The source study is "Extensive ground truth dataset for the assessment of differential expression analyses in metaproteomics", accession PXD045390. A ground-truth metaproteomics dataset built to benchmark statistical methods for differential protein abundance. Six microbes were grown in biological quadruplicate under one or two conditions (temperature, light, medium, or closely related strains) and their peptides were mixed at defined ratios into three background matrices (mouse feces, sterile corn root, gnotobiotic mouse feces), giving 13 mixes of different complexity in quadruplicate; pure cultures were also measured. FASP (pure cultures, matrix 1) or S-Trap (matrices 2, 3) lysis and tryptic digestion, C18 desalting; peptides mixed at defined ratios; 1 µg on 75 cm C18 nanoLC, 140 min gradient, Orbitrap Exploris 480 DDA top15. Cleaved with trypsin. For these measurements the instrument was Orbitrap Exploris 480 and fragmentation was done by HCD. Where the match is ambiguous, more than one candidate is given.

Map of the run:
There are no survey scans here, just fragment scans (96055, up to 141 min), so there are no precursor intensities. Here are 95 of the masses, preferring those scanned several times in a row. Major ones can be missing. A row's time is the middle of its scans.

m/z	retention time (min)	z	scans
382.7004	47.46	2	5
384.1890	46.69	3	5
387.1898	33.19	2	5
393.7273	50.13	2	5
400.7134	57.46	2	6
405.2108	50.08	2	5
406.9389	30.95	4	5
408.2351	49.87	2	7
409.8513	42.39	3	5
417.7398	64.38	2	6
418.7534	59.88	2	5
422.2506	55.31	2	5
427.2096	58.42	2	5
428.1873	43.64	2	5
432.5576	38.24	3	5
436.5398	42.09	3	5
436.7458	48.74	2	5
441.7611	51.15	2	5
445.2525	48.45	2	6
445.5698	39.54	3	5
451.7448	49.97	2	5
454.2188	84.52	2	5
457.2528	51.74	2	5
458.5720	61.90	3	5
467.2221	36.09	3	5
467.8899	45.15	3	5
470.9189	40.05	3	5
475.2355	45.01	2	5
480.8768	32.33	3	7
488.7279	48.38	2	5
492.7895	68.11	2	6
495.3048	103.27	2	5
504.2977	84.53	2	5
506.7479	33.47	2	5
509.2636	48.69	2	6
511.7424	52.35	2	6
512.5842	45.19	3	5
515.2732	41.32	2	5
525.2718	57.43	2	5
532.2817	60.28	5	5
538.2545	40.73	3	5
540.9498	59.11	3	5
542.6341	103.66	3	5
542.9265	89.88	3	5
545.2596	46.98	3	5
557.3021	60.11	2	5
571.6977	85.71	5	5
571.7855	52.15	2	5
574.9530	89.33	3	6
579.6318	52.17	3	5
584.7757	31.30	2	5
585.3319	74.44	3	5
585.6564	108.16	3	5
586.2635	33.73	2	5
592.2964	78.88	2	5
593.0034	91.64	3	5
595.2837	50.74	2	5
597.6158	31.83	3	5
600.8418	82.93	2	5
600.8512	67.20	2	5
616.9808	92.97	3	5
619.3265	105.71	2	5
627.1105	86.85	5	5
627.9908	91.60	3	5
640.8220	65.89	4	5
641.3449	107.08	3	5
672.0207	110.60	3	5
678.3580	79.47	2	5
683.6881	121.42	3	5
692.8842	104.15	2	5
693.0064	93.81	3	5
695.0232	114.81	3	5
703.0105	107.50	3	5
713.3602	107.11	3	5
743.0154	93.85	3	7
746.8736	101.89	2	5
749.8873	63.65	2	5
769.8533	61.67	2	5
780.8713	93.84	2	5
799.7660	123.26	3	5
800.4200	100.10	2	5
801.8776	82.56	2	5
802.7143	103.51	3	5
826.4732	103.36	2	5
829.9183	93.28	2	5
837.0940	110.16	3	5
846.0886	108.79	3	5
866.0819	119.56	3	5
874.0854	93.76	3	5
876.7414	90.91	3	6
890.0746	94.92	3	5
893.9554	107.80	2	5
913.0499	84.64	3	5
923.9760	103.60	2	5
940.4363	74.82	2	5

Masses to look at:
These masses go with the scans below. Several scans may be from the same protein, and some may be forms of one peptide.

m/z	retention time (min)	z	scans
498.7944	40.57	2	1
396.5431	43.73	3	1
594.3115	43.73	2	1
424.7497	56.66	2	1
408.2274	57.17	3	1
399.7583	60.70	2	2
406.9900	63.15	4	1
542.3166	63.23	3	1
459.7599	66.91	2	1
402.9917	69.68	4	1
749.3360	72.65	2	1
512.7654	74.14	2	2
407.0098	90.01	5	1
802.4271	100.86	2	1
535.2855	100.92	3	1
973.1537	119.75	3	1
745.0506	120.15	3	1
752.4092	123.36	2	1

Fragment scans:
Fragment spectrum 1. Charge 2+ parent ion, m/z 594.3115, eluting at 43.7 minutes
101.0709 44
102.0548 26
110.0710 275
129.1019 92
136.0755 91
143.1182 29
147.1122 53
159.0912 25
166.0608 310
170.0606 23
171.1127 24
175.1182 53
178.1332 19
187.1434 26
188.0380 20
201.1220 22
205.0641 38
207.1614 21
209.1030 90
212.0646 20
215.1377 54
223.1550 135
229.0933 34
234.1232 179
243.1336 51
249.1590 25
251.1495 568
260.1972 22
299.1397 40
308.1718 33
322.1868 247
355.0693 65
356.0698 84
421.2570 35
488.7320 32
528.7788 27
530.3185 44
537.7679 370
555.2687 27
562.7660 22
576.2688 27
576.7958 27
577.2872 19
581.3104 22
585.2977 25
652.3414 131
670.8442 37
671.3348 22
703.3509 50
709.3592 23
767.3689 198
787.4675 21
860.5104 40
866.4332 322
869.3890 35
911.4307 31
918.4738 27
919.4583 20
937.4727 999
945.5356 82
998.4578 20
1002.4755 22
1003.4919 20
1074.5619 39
Fragment matches: 175.1182 (y1 +R); 581.3104 (y5); 652.3414 (y6 +A); 767.3689 (y7 +D); 866.4332 (y8 +V); 937.4727 (y9 +A); 537.7679 (y10++ +H); 251.1495 (b2 +IH); 322.1868 (b3 +A); 421.2570 (b4 +V); 919.4583 (y9-H2O); 223.1550 (a2); 585.2977 (prec-H2O++); 143.1182 (int. AV-CO); 171.1127 (int. AV); 209.1030 (int. HA); 308.1718 (int. HAV); 110.0710 (imm. H); 136.0755 (imm. Y)
Match: IHAVDATYAAR (firm)

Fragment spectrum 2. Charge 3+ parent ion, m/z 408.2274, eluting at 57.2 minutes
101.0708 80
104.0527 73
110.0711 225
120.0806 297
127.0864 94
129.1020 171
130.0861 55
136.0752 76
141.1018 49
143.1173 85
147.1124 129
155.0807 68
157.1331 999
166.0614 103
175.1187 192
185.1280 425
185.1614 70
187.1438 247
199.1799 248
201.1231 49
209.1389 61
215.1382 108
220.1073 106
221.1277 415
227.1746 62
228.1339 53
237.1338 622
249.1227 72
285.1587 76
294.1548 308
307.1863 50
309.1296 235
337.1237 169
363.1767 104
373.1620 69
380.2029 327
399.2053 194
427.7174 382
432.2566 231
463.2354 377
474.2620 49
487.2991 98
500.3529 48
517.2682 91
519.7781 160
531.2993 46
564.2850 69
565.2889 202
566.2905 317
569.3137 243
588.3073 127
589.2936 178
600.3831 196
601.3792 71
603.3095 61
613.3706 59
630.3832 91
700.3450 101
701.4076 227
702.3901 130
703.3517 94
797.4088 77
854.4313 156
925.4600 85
Fragment matches: 175.1187 (y1 +R); 432.2566 (y4 +GSL); 569.3137 (y5 +H); 285.1587 (y5++); 700.3450 (y6 +M); 797.4088 (y7 +P); 399.2053 (y7++); 854.4313 (y8 +G); 427.7174 (y8++); 925.4600 (y9 +A); 463.2354 (y9++); 519.7781 (y10++ +I); 185.1280 (b2 +AI); 157.1331 (a2); 104.0527 (imm. M); 110.0711 (imm. H)
Match: AIIAGPMHGSLR (firm)

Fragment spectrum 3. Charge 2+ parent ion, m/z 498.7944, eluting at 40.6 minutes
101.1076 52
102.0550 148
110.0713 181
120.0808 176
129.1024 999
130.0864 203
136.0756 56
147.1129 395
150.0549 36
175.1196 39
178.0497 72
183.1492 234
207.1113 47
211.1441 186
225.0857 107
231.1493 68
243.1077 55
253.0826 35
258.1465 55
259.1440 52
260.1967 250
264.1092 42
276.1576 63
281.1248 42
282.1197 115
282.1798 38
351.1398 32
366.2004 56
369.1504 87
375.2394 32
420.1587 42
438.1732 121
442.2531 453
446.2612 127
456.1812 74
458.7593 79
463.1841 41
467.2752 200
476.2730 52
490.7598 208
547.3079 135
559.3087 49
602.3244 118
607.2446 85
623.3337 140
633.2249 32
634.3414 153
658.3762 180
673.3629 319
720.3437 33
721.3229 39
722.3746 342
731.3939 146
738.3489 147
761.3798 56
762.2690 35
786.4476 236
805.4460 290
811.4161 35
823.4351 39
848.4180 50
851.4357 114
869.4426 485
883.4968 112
Fragment matches: 147.1129 (y1 +K); 602.3244 (y5); 673.3629 (y6 +A); 786.4476 (y7 +L); 883.4968 (y8 +P); 442.2531 (y8++); 211.1441 (b2 +IP); 129.1024 (y1-H2O); 130.0864 (y1-NH3); 183.1492 (a2); 282.1798 (int. PLA); 101.1076 (imm. K)
Match: IPLASDRPK (firm)
Apparently also in the isolation window: KFVM[Oxidation]SELK/2 at m/z 499.27, with 260.1967 (y2); 375.2394 (b3); 476.2730 (y4); 722.3746 (y6); 738.3489 (b6); 851.4357 (b7); 869.4426 (y7)

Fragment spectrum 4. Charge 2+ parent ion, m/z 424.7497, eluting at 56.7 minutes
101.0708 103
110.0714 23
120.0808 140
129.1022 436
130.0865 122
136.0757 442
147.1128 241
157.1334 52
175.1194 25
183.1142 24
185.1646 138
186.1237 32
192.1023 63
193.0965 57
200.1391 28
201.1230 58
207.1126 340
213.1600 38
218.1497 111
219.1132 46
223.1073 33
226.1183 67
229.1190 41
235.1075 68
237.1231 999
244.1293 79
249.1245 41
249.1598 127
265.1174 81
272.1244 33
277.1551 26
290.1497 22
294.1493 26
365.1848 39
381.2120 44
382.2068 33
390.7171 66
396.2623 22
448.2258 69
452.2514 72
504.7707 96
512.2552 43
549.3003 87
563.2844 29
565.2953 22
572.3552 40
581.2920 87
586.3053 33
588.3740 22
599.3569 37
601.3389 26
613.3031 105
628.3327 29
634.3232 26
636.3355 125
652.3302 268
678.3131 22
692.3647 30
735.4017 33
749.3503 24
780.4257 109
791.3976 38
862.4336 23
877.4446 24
Fragment matches: 147.1128 (y1 +K); 565.2953 (y5); 636.3355 (y6 +A); 735.4017 (y7 +V); 213.1600 (b2 +LV); 129.1022 (y1-H2O); 130.0865 (y1-NH3); 185.1646 (a2); 120.0808 (imm. F)
Match: LVAFAAEK (tentative); or LVAFAEAK (speculative)
Apparently also in the isolation window: TYLDKAEAYAK/3 at m/z 424.89, with 218.1497 (y2); 265.1174 (b2); 381.2120 (y3); 452.2514 (y4); 581.2920 (y5); 652.3302 (y6); 692.3647 (b6); 780.4257 (y7)

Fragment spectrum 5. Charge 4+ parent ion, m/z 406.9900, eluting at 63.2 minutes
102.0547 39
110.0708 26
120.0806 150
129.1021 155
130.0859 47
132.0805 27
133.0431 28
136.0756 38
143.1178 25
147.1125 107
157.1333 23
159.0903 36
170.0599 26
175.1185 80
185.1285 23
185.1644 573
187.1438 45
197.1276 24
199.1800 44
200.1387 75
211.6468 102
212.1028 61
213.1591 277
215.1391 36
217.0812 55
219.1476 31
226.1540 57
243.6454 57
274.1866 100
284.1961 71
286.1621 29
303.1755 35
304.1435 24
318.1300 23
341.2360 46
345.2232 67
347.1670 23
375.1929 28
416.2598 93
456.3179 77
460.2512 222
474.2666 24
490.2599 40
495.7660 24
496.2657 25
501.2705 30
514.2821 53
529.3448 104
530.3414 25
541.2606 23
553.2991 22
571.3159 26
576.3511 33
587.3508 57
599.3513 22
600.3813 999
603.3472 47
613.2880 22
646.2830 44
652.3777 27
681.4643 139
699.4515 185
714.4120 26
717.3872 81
Fragment matches: 147.1125 (y1 +K); 456.3179 (y4 +PLV); 681.4643 (y6 +PK); 341.2360 (y6++); 304.1435 (b2 +M[Oxidation]R); 514.2821 (b4 +PI); 129.1021 (y1-H2O); 130.0859 (y1-NH3); 284.1961 (y5-NH3++); 496.2657 (b4-H2O)
Match: M[Oxidation]RPITDTIPKPLVK (good)

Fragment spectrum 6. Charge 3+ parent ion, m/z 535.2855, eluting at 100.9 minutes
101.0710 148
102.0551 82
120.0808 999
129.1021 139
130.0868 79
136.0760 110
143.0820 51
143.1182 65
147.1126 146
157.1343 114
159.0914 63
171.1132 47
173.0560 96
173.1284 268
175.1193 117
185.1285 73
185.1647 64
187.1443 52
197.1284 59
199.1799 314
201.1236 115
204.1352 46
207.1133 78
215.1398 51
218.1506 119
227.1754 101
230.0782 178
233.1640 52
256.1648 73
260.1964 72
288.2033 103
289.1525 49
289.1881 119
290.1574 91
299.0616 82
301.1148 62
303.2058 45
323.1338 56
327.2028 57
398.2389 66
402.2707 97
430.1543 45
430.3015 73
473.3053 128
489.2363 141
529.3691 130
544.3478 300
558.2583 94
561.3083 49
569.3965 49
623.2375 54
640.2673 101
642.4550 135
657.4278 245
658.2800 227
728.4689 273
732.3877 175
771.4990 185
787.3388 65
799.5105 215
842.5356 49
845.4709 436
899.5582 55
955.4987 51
Fragment matches: 147.1126 (y1 +K); 218.1506 (y2 +A); 289.1881 (y3 +A); 402.2707 (y4 +I); 473.3053 (y5 +A); 544.3478 (y6 +A); 657.4278 (y7 +L); 728.4689 (y8 +A); 799.5105 (y9 +A); 658.2800 (b6); 129.1021 (y1-H2O); 130.0868 (y1-NH3); 201.1236 (y2-NH3); 640.2673 (b6-H2O); 787.3388 (b7-H2O); 102.0551 (a1); 143.0820 (int. AA); 157.1343 (int. AL-CO); 185.1285 (int. AL); 256.1648 (int. AAL); 327.2028 (int. AALA); 101.0710 (imm. Q); 120.0808 (imm. F)
Match: ETQGNQFAALAAIAAK (firm)

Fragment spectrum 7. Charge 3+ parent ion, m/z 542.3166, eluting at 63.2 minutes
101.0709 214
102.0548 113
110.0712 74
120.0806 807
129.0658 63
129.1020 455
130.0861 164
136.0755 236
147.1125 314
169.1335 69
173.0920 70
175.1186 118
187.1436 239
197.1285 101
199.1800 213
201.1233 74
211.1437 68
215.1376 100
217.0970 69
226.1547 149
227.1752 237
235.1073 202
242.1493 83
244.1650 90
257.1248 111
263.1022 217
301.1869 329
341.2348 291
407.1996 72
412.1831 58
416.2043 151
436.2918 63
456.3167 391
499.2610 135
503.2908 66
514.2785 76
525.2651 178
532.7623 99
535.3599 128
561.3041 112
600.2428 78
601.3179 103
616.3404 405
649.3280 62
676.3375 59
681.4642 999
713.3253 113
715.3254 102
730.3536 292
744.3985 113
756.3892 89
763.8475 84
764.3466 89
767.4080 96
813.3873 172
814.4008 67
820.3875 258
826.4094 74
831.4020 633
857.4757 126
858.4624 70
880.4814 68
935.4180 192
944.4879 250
Same neutral mass as scan 5, at another charge and at about the same time. Shared peaks include scan 5's b4, y1, y4, y6 and y6++.
Fragment matches: 147.1125 (y1 +K); 456.3167 (y4 +PLV); 681.4642 (y6 +PK); 341.2348 (y6++); 514.2785 (b4); 730.3536 (b6 +TD); 831.4020 (b7 +T); 416.2043 (b7++); 944.4879 (b8 +I); 129.1020 (y1-H2O); 130.0861 (y1-NH3); 713.3253 (b6-NH3); 767.4080 (b7-CH4SO); 813.3873 (b7-H2O); 407.1996 (b7-H2O++); 880.4814 (b8-CH4SO); 436.2918 (int. IPKP); 535.3599 (int. PKPLV)
Match: M[Oxidation]RPITDTIPKPLVK (good)

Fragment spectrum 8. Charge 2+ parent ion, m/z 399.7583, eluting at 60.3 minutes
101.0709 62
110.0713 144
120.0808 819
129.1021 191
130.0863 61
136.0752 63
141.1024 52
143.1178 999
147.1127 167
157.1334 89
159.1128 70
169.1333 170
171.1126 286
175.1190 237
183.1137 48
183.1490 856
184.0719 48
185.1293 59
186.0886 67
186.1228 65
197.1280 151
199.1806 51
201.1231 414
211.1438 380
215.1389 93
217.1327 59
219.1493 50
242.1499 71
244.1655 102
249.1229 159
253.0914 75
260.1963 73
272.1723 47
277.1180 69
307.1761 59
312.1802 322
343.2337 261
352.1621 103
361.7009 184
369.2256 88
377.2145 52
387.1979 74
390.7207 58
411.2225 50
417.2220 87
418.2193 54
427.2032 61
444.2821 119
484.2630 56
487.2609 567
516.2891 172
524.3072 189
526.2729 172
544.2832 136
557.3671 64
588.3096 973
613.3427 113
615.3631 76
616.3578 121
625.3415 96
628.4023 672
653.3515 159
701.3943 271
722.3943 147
Fragment matches: 147.1127 (y1 +K); 343.2337 (y3 +PV); 444.2821 (y4 +T); 557.3671 (y5 +L); 628.4023 (y6 +A); 171.1126 (b2 +GI); 242.1499 (b3 +A); 129.1021 (y1-H2O); 130.0863 (y1-NH3); 143.1178 (a2)
Match: GIALTPVK (firm)
Apparently also in the isolation window: NDFVPVVDHR/3 at m/z 399.87, with 175.1190 (y1); 312.1802 (y2); 427.2032 (y3); 526.2729 (y4); 625.3415 (y5); 722.3943 (y6)

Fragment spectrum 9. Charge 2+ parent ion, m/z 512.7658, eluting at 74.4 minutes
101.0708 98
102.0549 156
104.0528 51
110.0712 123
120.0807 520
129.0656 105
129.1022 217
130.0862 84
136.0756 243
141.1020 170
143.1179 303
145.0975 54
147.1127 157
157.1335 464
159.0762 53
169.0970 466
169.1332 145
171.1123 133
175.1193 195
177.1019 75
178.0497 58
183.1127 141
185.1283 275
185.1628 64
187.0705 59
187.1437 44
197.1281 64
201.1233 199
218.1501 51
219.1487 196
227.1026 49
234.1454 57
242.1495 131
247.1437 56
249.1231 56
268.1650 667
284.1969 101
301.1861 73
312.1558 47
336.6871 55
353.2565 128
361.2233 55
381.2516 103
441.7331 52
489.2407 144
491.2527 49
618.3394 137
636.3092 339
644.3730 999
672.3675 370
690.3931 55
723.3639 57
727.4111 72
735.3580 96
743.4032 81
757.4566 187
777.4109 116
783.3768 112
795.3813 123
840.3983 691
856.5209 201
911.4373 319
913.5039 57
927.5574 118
Fragment matches: 175.1193 (y1 +R); 489.2407 (y4 +NAE); 636.3092 (y5 +F); 783.3768 (y6 +F); 840.3983 (y7 +G); 911.4373 (y8 +A); 185.1283 (b2 +LA); 242.1495 (b3 +G); 157.1335 (a2); 102.0549 (imm. E); 120.0807 (imm. F)
Match: LAGFFNAER (firm)

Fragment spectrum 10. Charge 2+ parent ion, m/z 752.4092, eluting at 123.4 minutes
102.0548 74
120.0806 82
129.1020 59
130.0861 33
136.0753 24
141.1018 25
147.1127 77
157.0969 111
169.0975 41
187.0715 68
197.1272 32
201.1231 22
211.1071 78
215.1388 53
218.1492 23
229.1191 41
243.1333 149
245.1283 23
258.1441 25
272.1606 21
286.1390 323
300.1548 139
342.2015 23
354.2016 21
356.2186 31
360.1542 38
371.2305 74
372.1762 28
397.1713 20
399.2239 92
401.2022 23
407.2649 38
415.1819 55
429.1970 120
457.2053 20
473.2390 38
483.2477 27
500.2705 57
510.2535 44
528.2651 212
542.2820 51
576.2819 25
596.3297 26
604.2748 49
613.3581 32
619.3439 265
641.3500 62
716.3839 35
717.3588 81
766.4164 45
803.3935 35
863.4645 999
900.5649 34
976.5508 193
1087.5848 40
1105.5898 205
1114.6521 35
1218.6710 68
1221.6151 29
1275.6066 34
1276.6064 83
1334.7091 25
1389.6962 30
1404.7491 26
Fragment matches: 147.1127 (y1 +K); 407.2649 (y3 +FI); 619.3439 (y5 +PD); 766.4164 (y6 +F); 863.4645 (y7 +P); 976.5508 (y8 +I); 1105.5898 (y9 +E); 1218.6710 (y10 +I); 1404.7491 (y12 +GE); 157.0969 (b2 +VG); 286.1390 (b3 +E); 399.2239 (b4 +I); 528.2651 (b5 +E); 641.3500 (b6 +I); 130.0861 (y1-NH3); 1087.5848 (y9-H2O); 510.2535 (b5-H2O); 129.1020 (a2); 258.1441 (a3); 371.2305 (a4); 500.2705 (a5); 613.3581 (a6); 187.0715 (int. GE); 215.1388 (int. EI-CO); 243.1333 (int. EI); 245.1283 (int. PF); 300.1548 (int. GEI); 356.2186 (int. IEI); 360.1542 (int. FPD); 372.1762 (int. EIE); 429.1970 (int. GEIE); 457.2053 (int. PFPD); 473.2390 (int. PDFI); 604.2748 (int. PFPDF); 717.3588 (int. PFPDFI); 102.0548 (imm. E); 120.0806 (imm. F)
Match: VGEIEIPFPDFIK (firm)

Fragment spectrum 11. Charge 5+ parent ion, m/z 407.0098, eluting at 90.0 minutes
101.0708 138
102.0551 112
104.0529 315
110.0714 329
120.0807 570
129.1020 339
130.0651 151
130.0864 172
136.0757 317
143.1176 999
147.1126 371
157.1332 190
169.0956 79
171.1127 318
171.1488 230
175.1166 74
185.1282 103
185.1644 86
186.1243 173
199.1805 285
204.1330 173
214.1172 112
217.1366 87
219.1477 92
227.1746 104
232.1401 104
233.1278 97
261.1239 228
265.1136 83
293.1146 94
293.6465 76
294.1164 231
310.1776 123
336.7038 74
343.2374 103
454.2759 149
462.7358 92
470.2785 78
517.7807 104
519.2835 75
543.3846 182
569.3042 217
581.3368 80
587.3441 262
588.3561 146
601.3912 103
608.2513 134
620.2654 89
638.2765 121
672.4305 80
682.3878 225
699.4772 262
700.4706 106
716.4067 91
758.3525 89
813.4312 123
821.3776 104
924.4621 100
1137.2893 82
Fragment matches: 147.1126 (y1 +K); 204.1330 (y2 +G); 454.2759 (y4 +HL); 569.3042 (y5 +D); 682.3878 (y6 +L); 813.4312 (y7 +M); 171.1127 (b2 +AV); 129.1020 (y1-H2O); 130.0864 (y1-NH3); 186.1243 (y2-H2O); 924.4621 (y8-NH3); 462.7358 (y8-NH3++); 143.1176 (a2); 214.1172 (int. VN); 101.0708 (imm. Q); 104.0529 (imm. M); 110.0714 (imm. H); 120.0807 (imm. F)
Match: AVVNVHHFADQMLDHLGK (good)

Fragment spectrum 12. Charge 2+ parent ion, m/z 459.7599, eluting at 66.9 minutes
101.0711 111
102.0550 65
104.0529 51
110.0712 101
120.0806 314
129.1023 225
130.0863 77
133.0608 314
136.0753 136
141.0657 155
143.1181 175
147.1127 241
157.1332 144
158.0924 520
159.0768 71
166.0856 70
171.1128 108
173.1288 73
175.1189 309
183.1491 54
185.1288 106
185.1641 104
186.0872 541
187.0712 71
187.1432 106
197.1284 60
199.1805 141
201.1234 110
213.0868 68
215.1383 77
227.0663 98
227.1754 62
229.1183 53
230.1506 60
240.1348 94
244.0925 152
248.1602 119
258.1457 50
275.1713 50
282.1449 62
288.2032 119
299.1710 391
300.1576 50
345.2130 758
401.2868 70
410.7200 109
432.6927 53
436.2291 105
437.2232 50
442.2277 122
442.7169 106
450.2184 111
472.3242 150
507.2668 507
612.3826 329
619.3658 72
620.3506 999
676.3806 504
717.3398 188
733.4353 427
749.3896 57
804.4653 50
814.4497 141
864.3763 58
Fragment matches: 175.1189 (y1 +R); 436.2291 (y3 +FN); 507.2668 (y4 +A); 620.3506 (y5 +I); 733.4353 (y6 +I); 804.4653 (y7 +A); 186.0872 (b2 +NA); 299.1710 (b3 +I); 282.1449 (b3-NH3); 158.0924 (a2); 120.0806 (imm. F)
Match: NAIIAFNR (firm)

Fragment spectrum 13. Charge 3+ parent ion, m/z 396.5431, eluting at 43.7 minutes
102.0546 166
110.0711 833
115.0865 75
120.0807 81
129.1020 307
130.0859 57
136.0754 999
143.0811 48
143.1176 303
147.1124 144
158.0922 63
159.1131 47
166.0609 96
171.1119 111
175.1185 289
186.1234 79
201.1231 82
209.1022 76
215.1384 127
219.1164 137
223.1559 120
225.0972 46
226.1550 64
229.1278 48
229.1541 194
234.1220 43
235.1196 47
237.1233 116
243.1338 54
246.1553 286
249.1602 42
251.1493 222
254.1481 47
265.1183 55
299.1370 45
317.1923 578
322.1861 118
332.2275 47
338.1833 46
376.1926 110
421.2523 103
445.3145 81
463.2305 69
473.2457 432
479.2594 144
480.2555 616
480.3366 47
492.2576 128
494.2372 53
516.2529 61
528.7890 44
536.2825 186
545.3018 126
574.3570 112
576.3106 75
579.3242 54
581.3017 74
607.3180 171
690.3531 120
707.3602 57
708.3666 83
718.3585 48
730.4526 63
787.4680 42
The same neutral mass as scan 1, in a different charge state and at about the same time. The peaks in common include scan 1's b2, b3, b4, y1 and y5.
Fragment matches: 175.1185 (y1 +R); 246.1553 (y2 +A); 317.1923 (y3 +A); 480.2555 (y4 +Y); 581.3017 (y5 +T); 251.1493 (b2 +IH); 322.1861 (b3 +A); 421.2523 (b4 +V); 536.2825 (b5 +D); 607.3180 (b6 +A); 708.3666 (b7 +T); 158.0922 (y1-NH3); 229.1278 (y2-NH3); 463.2305 (y4-NH3); 690.3531 (b7-H2O); 223.1559 (a2); 579.3242 (a6); 115.0865 (int. AA-CO); 143.0811 (int. AA); 143.1176 (int. AV-CO); 171.1119 (int. AV); 209.1022 (int. HA); 237.1233 (int. TY-CO); 265.1183 (int. TY); 110.0711 (imm. H); 136.0754 (imm. Y)
Match: IHAVDATYAAR (firm)
Apparently also in the isolation window: HIDIPHPSGGR/3 at m/z 395.88, with 376.1926 (y4); 473.2457 (y5); 479.2594 (b4); 576.3106 (b5); 707.3602 (y7)

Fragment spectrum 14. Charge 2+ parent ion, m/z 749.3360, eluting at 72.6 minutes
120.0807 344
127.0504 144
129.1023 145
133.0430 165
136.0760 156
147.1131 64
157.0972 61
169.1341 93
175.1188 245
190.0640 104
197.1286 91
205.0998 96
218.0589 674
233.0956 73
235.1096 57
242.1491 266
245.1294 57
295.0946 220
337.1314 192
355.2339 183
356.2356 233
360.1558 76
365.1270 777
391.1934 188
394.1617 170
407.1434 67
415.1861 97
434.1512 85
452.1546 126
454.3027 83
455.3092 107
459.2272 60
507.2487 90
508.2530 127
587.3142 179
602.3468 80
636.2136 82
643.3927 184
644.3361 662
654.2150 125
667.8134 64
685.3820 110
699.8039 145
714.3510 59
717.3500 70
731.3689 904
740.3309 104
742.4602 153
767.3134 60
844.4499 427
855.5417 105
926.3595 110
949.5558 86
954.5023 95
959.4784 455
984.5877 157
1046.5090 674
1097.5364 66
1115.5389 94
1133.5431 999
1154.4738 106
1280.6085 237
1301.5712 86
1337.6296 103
Fragment matches: 175.1188 (y1 +R); 391.1934 (y3 +TD); 587.3142 (y5 +PV); 644.3361 (y6 +G); 731.3689 (y7 +S); 844.4499 (y8 +L); 959.4784 (y9 +D); 1046.5090 (y10 +S); 1133.5431 (y11 +S); 1280.6085 (y12 +F); 1337.6296 (y13 +G); 218.0589 (b2 +C[Carbamidomethyl]G); 365.1270 (b3 +F); 452.1546 (b4 +S); 654.2150 (b6 +SD); 1115.5389 (y11-H2O); 434.1512 (b4-H2O); 636.2136 (b6-H2O); 133.0430 (a1); 190.0640 (a2); 337.1314 (a3); 740.3309 (prec-H2O++); 169.1341 (int. PV-CO); 197.1286 (int. PV); 235.1096 (int. FS); 120.0807 (imm. F)
Match: C[Carbamidomethyl]GFSSDLSGPVTDR (firm)

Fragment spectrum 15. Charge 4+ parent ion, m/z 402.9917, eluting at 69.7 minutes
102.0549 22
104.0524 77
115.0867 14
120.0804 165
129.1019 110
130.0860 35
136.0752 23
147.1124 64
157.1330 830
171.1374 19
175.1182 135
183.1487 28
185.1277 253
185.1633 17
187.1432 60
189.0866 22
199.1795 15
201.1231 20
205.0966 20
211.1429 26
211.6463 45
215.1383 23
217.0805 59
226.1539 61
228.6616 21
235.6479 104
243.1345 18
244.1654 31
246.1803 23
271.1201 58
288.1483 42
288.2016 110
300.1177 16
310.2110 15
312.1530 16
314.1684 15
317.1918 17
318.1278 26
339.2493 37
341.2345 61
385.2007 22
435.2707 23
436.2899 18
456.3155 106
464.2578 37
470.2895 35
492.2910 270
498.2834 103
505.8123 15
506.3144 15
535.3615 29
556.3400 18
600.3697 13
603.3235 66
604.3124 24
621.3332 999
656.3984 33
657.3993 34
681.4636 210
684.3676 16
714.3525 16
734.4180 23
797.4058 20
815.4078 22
Relative to scan 7, this peptide measures about 15.99 Da lighter. The peaks in common include that scan's y1, y4, y6 and y6++. Moved by the same mass: scan 7's b4 to 498.2834, b6 to 714.3525, b7 to 815.4078.
Fragment matches: 147.1124 (y1 +K); 246.1803 (y2 +V); 456.3155 (y4 +PL); 228.6616 (y4++); 681.4636 (y6 +PK); 341.2345 (y6++); 505.8123 (y9++ +DTI); 556.3400 (y10++ +T); 288.1483 (b2 +MR); 385.2007 (b3 +P); 498.2834 (b4 +I); 714.3525 (b6 +TD); 815.4078 (b7 +T); 129.1019 (y1-H2O); 130.0860 (y1-NH3); 271.1201 (b2-NH3); 470.2895 (a4); 104.0524 (imm. M); 506.3144 (y9++ iso1)
Match: MRPITDTIPKPLVK (firm)

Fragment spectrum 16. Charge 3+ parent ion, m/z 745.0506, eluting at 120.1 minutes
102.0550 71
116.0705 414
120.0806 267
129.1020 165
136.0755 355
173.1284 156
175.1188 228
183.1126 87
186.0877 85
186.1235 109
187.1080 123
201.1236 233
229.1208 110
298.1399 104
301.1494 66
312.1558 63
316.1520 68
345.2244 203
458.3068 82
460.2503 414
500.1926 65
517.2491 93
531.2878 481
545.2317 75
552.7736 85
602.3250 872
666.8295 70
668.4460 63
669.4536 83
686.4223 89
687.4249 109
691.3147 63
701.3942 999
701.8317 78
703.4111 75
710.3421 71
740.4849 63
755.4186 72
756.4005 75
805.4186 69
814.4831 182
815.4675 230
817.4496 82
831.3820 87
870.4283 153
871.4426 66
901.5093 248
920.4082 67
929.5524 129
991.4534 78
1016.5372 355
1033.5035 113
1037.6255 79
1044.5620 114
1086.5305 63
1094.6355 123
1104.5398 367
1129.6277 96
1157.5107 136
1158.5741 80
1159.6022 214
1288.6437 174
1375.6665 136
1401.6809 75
Fragment matches: 175.1188 (y1 +R); 460.2503 (y4 +GVE); 531.2878 (y5 +A); 602.3250 (y6 +A); 701.3942 (y7 +V); 814.4831 (y8 +L); 901.5093 (y9 +S); 1016.5372 (y10 +D); 1129.6277 (y11 +L); 229.1208 (b2 +ID); 755.4186 (b7); 1033.5035 (b9 +DY); 517.2491 (b9++); 1104.5398 (b10 +A); 552.7736 (b10++); 666.8295 (b12++ +LD); 710.3421 (b13++ +S); 1086.5305 (b10-H2O); 1401.6809 (b13-H2O); 701.8317 (b13-NH3++); 201.1236 (a2); 186.1235 (int. GK); 298.1399 (int. LDS-H2O); 301.1494 (int. DGK); 316.1520 (int. LDS); 691.3147 (int. PMIDYA); 102.0550 (imm. E); 136.0755 (imm. Y)
Match: IDGKPMIDYALDSLVAAGVER (good)

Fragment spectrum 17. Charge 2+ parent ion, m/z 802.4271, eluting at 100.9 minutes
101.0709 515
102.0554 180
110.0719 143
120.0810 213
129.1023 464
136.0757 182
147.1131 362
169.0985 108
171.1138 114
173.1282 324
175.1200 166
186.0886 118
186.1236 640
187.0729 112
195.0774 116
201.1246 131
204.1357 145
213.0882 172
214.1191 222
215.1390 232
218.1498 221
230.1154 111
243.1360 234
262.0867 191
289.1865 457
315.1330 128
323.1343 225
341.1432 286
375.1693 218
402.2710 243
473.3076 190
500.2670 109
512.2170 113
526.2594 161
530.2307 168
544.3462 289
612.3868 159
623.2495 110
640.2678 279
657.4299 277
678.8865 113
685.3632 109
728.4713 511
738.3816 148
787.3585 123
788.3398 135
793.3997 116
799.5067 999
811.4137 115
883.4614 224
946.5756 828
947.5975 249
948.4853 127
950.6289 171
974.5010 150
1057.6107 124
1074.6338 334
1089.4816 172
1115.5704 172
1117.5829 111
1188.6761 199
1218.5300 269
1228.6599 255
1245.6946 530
The same neutral mass as scan 6, at another charge and at about the same time. The peaks in common include scan 6's y2, y3, y4, y5, y6, y7, y8 and y9.
Fragment matches: 147.1131 (y1 +K); 218.1498 (y2 +A); 289.1865 (y3 +A); 402.2710 (y4 +I); 473.3076 (y5 +A); 544.3462 (y6 +A); 657.4299 (y7 +L); 728.4713 (y8 +A); 799.5067 (y9 +A); 946.5756 (y10 +F); 1074.6338 (y11 +Q); 1188.6761 (y12 +N); 1245.6946 (y13 +G); 129.1023 (y1-H2O); 201.1246 (y2-NH3); 1057.6107 (y11-NH3); 1228.6599 (y13-NH3); 213.0882 (b2-H2O); 341.1432 (b3-H2O); 512.2170 (b5-H2O); 640.2678 (b6-H2O); 102.0554 (a1); 186.0886 (int. QG); 230.1154 (int. TQ); 101.0709 (imm. Q); 120.0810 (imm. F)
Match: ETQGNQFAALAAIAAK (firm)

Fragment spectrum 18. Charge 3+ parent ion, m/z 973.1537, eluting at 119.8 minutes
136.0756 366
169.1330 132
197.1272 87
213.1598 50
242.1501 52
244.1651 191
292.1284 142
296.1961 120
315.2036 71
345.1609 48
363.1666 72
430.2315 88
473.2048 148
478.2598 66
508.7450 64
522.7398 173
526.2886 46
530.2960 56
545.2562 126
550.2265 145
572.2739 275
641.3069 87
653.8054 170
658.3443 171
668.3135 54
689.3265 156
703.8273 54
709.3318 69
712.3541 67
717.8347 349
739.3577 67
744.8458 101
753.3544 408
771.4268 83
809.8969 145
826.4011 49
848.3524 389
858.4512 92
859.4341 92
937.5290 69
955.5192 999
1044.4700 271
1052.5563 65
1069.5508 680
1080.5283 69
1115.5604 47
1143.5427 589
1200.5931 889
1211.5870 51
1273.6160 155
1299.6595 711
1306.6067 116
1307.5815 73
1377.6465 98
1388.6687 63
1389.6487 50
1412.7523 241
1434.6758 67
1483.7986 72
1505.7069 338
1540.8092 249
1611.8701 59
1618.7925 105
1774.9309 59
Fragment matches: 244.1651 (y2 +PK); 315.2036 (y3 +A); 430.2315 (y4 +D); 545.2562 (y5 +D); 658.3443 (y6 +L); 771.4268 (y7 +L); 858.4512 (y8 +S); 955.5192 (y9 +P); 478.2598 (y9++); 1069.5508 (y10 +N); 1200.5931 (y11 +M); 1299.6595 (y12 +V); 1412.7523 (y13 +I); 1483.7986 (y14 +A); 1540.8092 (y15 +G); 1611.8701 (y16 +A); 1774.9309 (y17 +Y); 550.2265 (b4); 848.3524 (b7 +PSN); 473.2048 (b8++ +P); 1044.4700 (b9 +V); 522.7398 (b9++); 1143.5427 (b10 +V); 572.2739 (b10++); 1306.6067 (b11 +Y); 653.8054 (b11++); 1377.6465 (b12 +A); 689.3265 (b12++); 1434.6758 (b13 +G); 717.8347 (b13++); 1505.7069 (b14 +A); 753.3544 (b14++); 1618.7925 (b15 +I); 809.8969 (b15++); 859.4341 (b16++ +V); 641.3069 (y6-NH3); 709.3318 (b13-NH3++); 744.8458 (b14-NH3++); 169.1330 (int. PV-CO); 197.1272 (int. PV); 213.1598 (int. IV); 242.1501 (int. GAI); 292.1284 (int. YAG); 296.1961 (int. PVV); 345.1609 (int. VMN); 363.1666 (int. YAGA); 526.2886 (int. PSLLD); 530.2960 (int. PVVYA); 136.0756 (imm. Y)
Match: YRDDPSNPVVYAGAIVMNPSLLDDAPK (firm)

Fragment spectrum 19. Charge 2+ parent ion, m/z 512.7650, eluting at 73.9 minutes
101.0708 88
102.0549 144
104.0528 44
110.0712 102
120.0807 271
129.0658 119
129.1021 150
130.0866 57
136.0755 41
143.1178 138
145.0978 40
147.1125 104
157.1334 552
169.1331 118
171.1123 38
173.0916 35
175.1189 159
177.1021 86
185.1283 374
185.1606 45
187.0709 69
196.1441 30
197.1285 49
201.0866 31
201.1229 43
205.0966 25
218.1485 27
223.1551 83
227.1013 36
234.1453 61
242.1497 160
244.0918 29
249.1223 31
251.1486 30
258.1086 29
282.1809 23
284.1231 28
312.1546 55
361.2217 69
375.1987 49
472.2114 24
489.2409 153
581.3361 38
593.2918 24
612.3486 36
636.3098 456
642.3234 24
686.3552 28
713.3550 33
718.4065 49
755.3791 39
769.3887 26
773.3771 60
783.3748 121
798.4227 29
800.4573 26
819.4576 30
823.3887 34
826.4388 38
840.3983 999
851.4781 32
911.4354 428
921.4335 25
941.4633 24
The same precursor as scan 9 and at about the same time. Shared peaks include scan 9's b2, b3, y1, y4, y5, y6, y7 and y8.
Fragment matches: 175.1189 (y1 +R); 375.1987 (y3 +AE); 489.2409 (y4 +N); 636.3098 (y5 +F); 783.3748 (y6 +F); 840.3983 (y7 +G); 911.4354 (y8 +A); 185.1283 (b2 +LA); 242.1497 (b3 +G); 472.2114 (y4-NH3); 157.1334 (a2); 101.0708 (int. AG-CO); 129.0658 (int. AG); 173.0916 (int. AE-CO); 177.1021 (int. GF-CO); 201.0866 (int. AE); 205.0966 (int. GF); 102.0549 (imm. E); 120.0807 (imm. F)
Match: LAGFFNAER (firm)

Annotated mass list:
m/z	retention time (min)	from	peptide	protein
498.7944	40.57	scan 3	IPLASDRPK	xdhB
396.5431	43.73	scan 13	IHAVDATYAAR	xdhB
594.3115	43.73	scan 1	IHAVDATYAAR	xdhB
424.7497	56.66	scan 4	LVAFAAEK (uncertain)	xdhB, if the peptide is right
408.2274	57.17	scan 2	AIIAGPMHGSLR	xdhB
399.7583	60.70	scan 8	GIALTPVK	xdhB
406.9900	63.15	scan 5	M[Oxidation]RPITDTIPKPLVK	Nucleotidyltransferase protein (Q1MNC9)
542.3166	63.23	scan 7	M[Oxidation]RPITDTIPKPLVK	Nucleotidyltransferase protein (Q1MNC9)
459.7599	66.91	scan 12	NAIIAFNR	xdhB
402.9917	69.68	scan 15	MRPITDTIPKPLVK	Nucleotidyltransferase protein (Q1MNC9)
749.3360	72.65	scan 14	C[Carbamidomethyl]GFSSDLSGPVTDR	xdhB
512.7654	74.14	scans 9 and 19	LAGFFNAER	Nucleotidyltransferase protein (Q1MNC9)
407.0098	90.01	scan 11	AVVNVHHFADQMLDHLGK	Nucleotidyltransferase protein (Q1MNC9)
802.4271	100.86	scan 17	ETQGNQFAALAAIAAK	xdhB
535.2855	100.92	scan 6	ETQGNQFAALAAIAAK	xdhB
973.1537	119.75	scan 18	YRDDPSNPVVYAGAIVMNPSLLDDAPK	Nucleotidyltransferase protein (Q1MNC9)
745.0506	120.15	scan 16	IDGKPMIDYALDSLVAAGVER	Nucleotidyltransferase protein (Q1MNC9)
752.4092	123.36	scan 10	VGEIEIPFPDFIK	xdhB

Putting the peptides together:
- Scans 1, 2, 3, 6, 8, 10, 12, 13, 14 and 17: 8 peptides of Xanthine dehydrogenase (xdhB, Q1MDB8, Rhizobium johnstonii). These scans cover residues 11-22, 248-263, 302-326, 432-439, 447-454, 575-587 and 698-706 of its 779 residues. Scan 4 may belong here too.
- Scans 5, 7, 9, 11, 15, 16, 18 and 19: 5 peptides of Nucleotidyltransferase protein (RL0028, Q1MNC9, Rhizobium johnstonii). These scans cover residues 17-69, 126-134 and 167-193 of its 243 residues.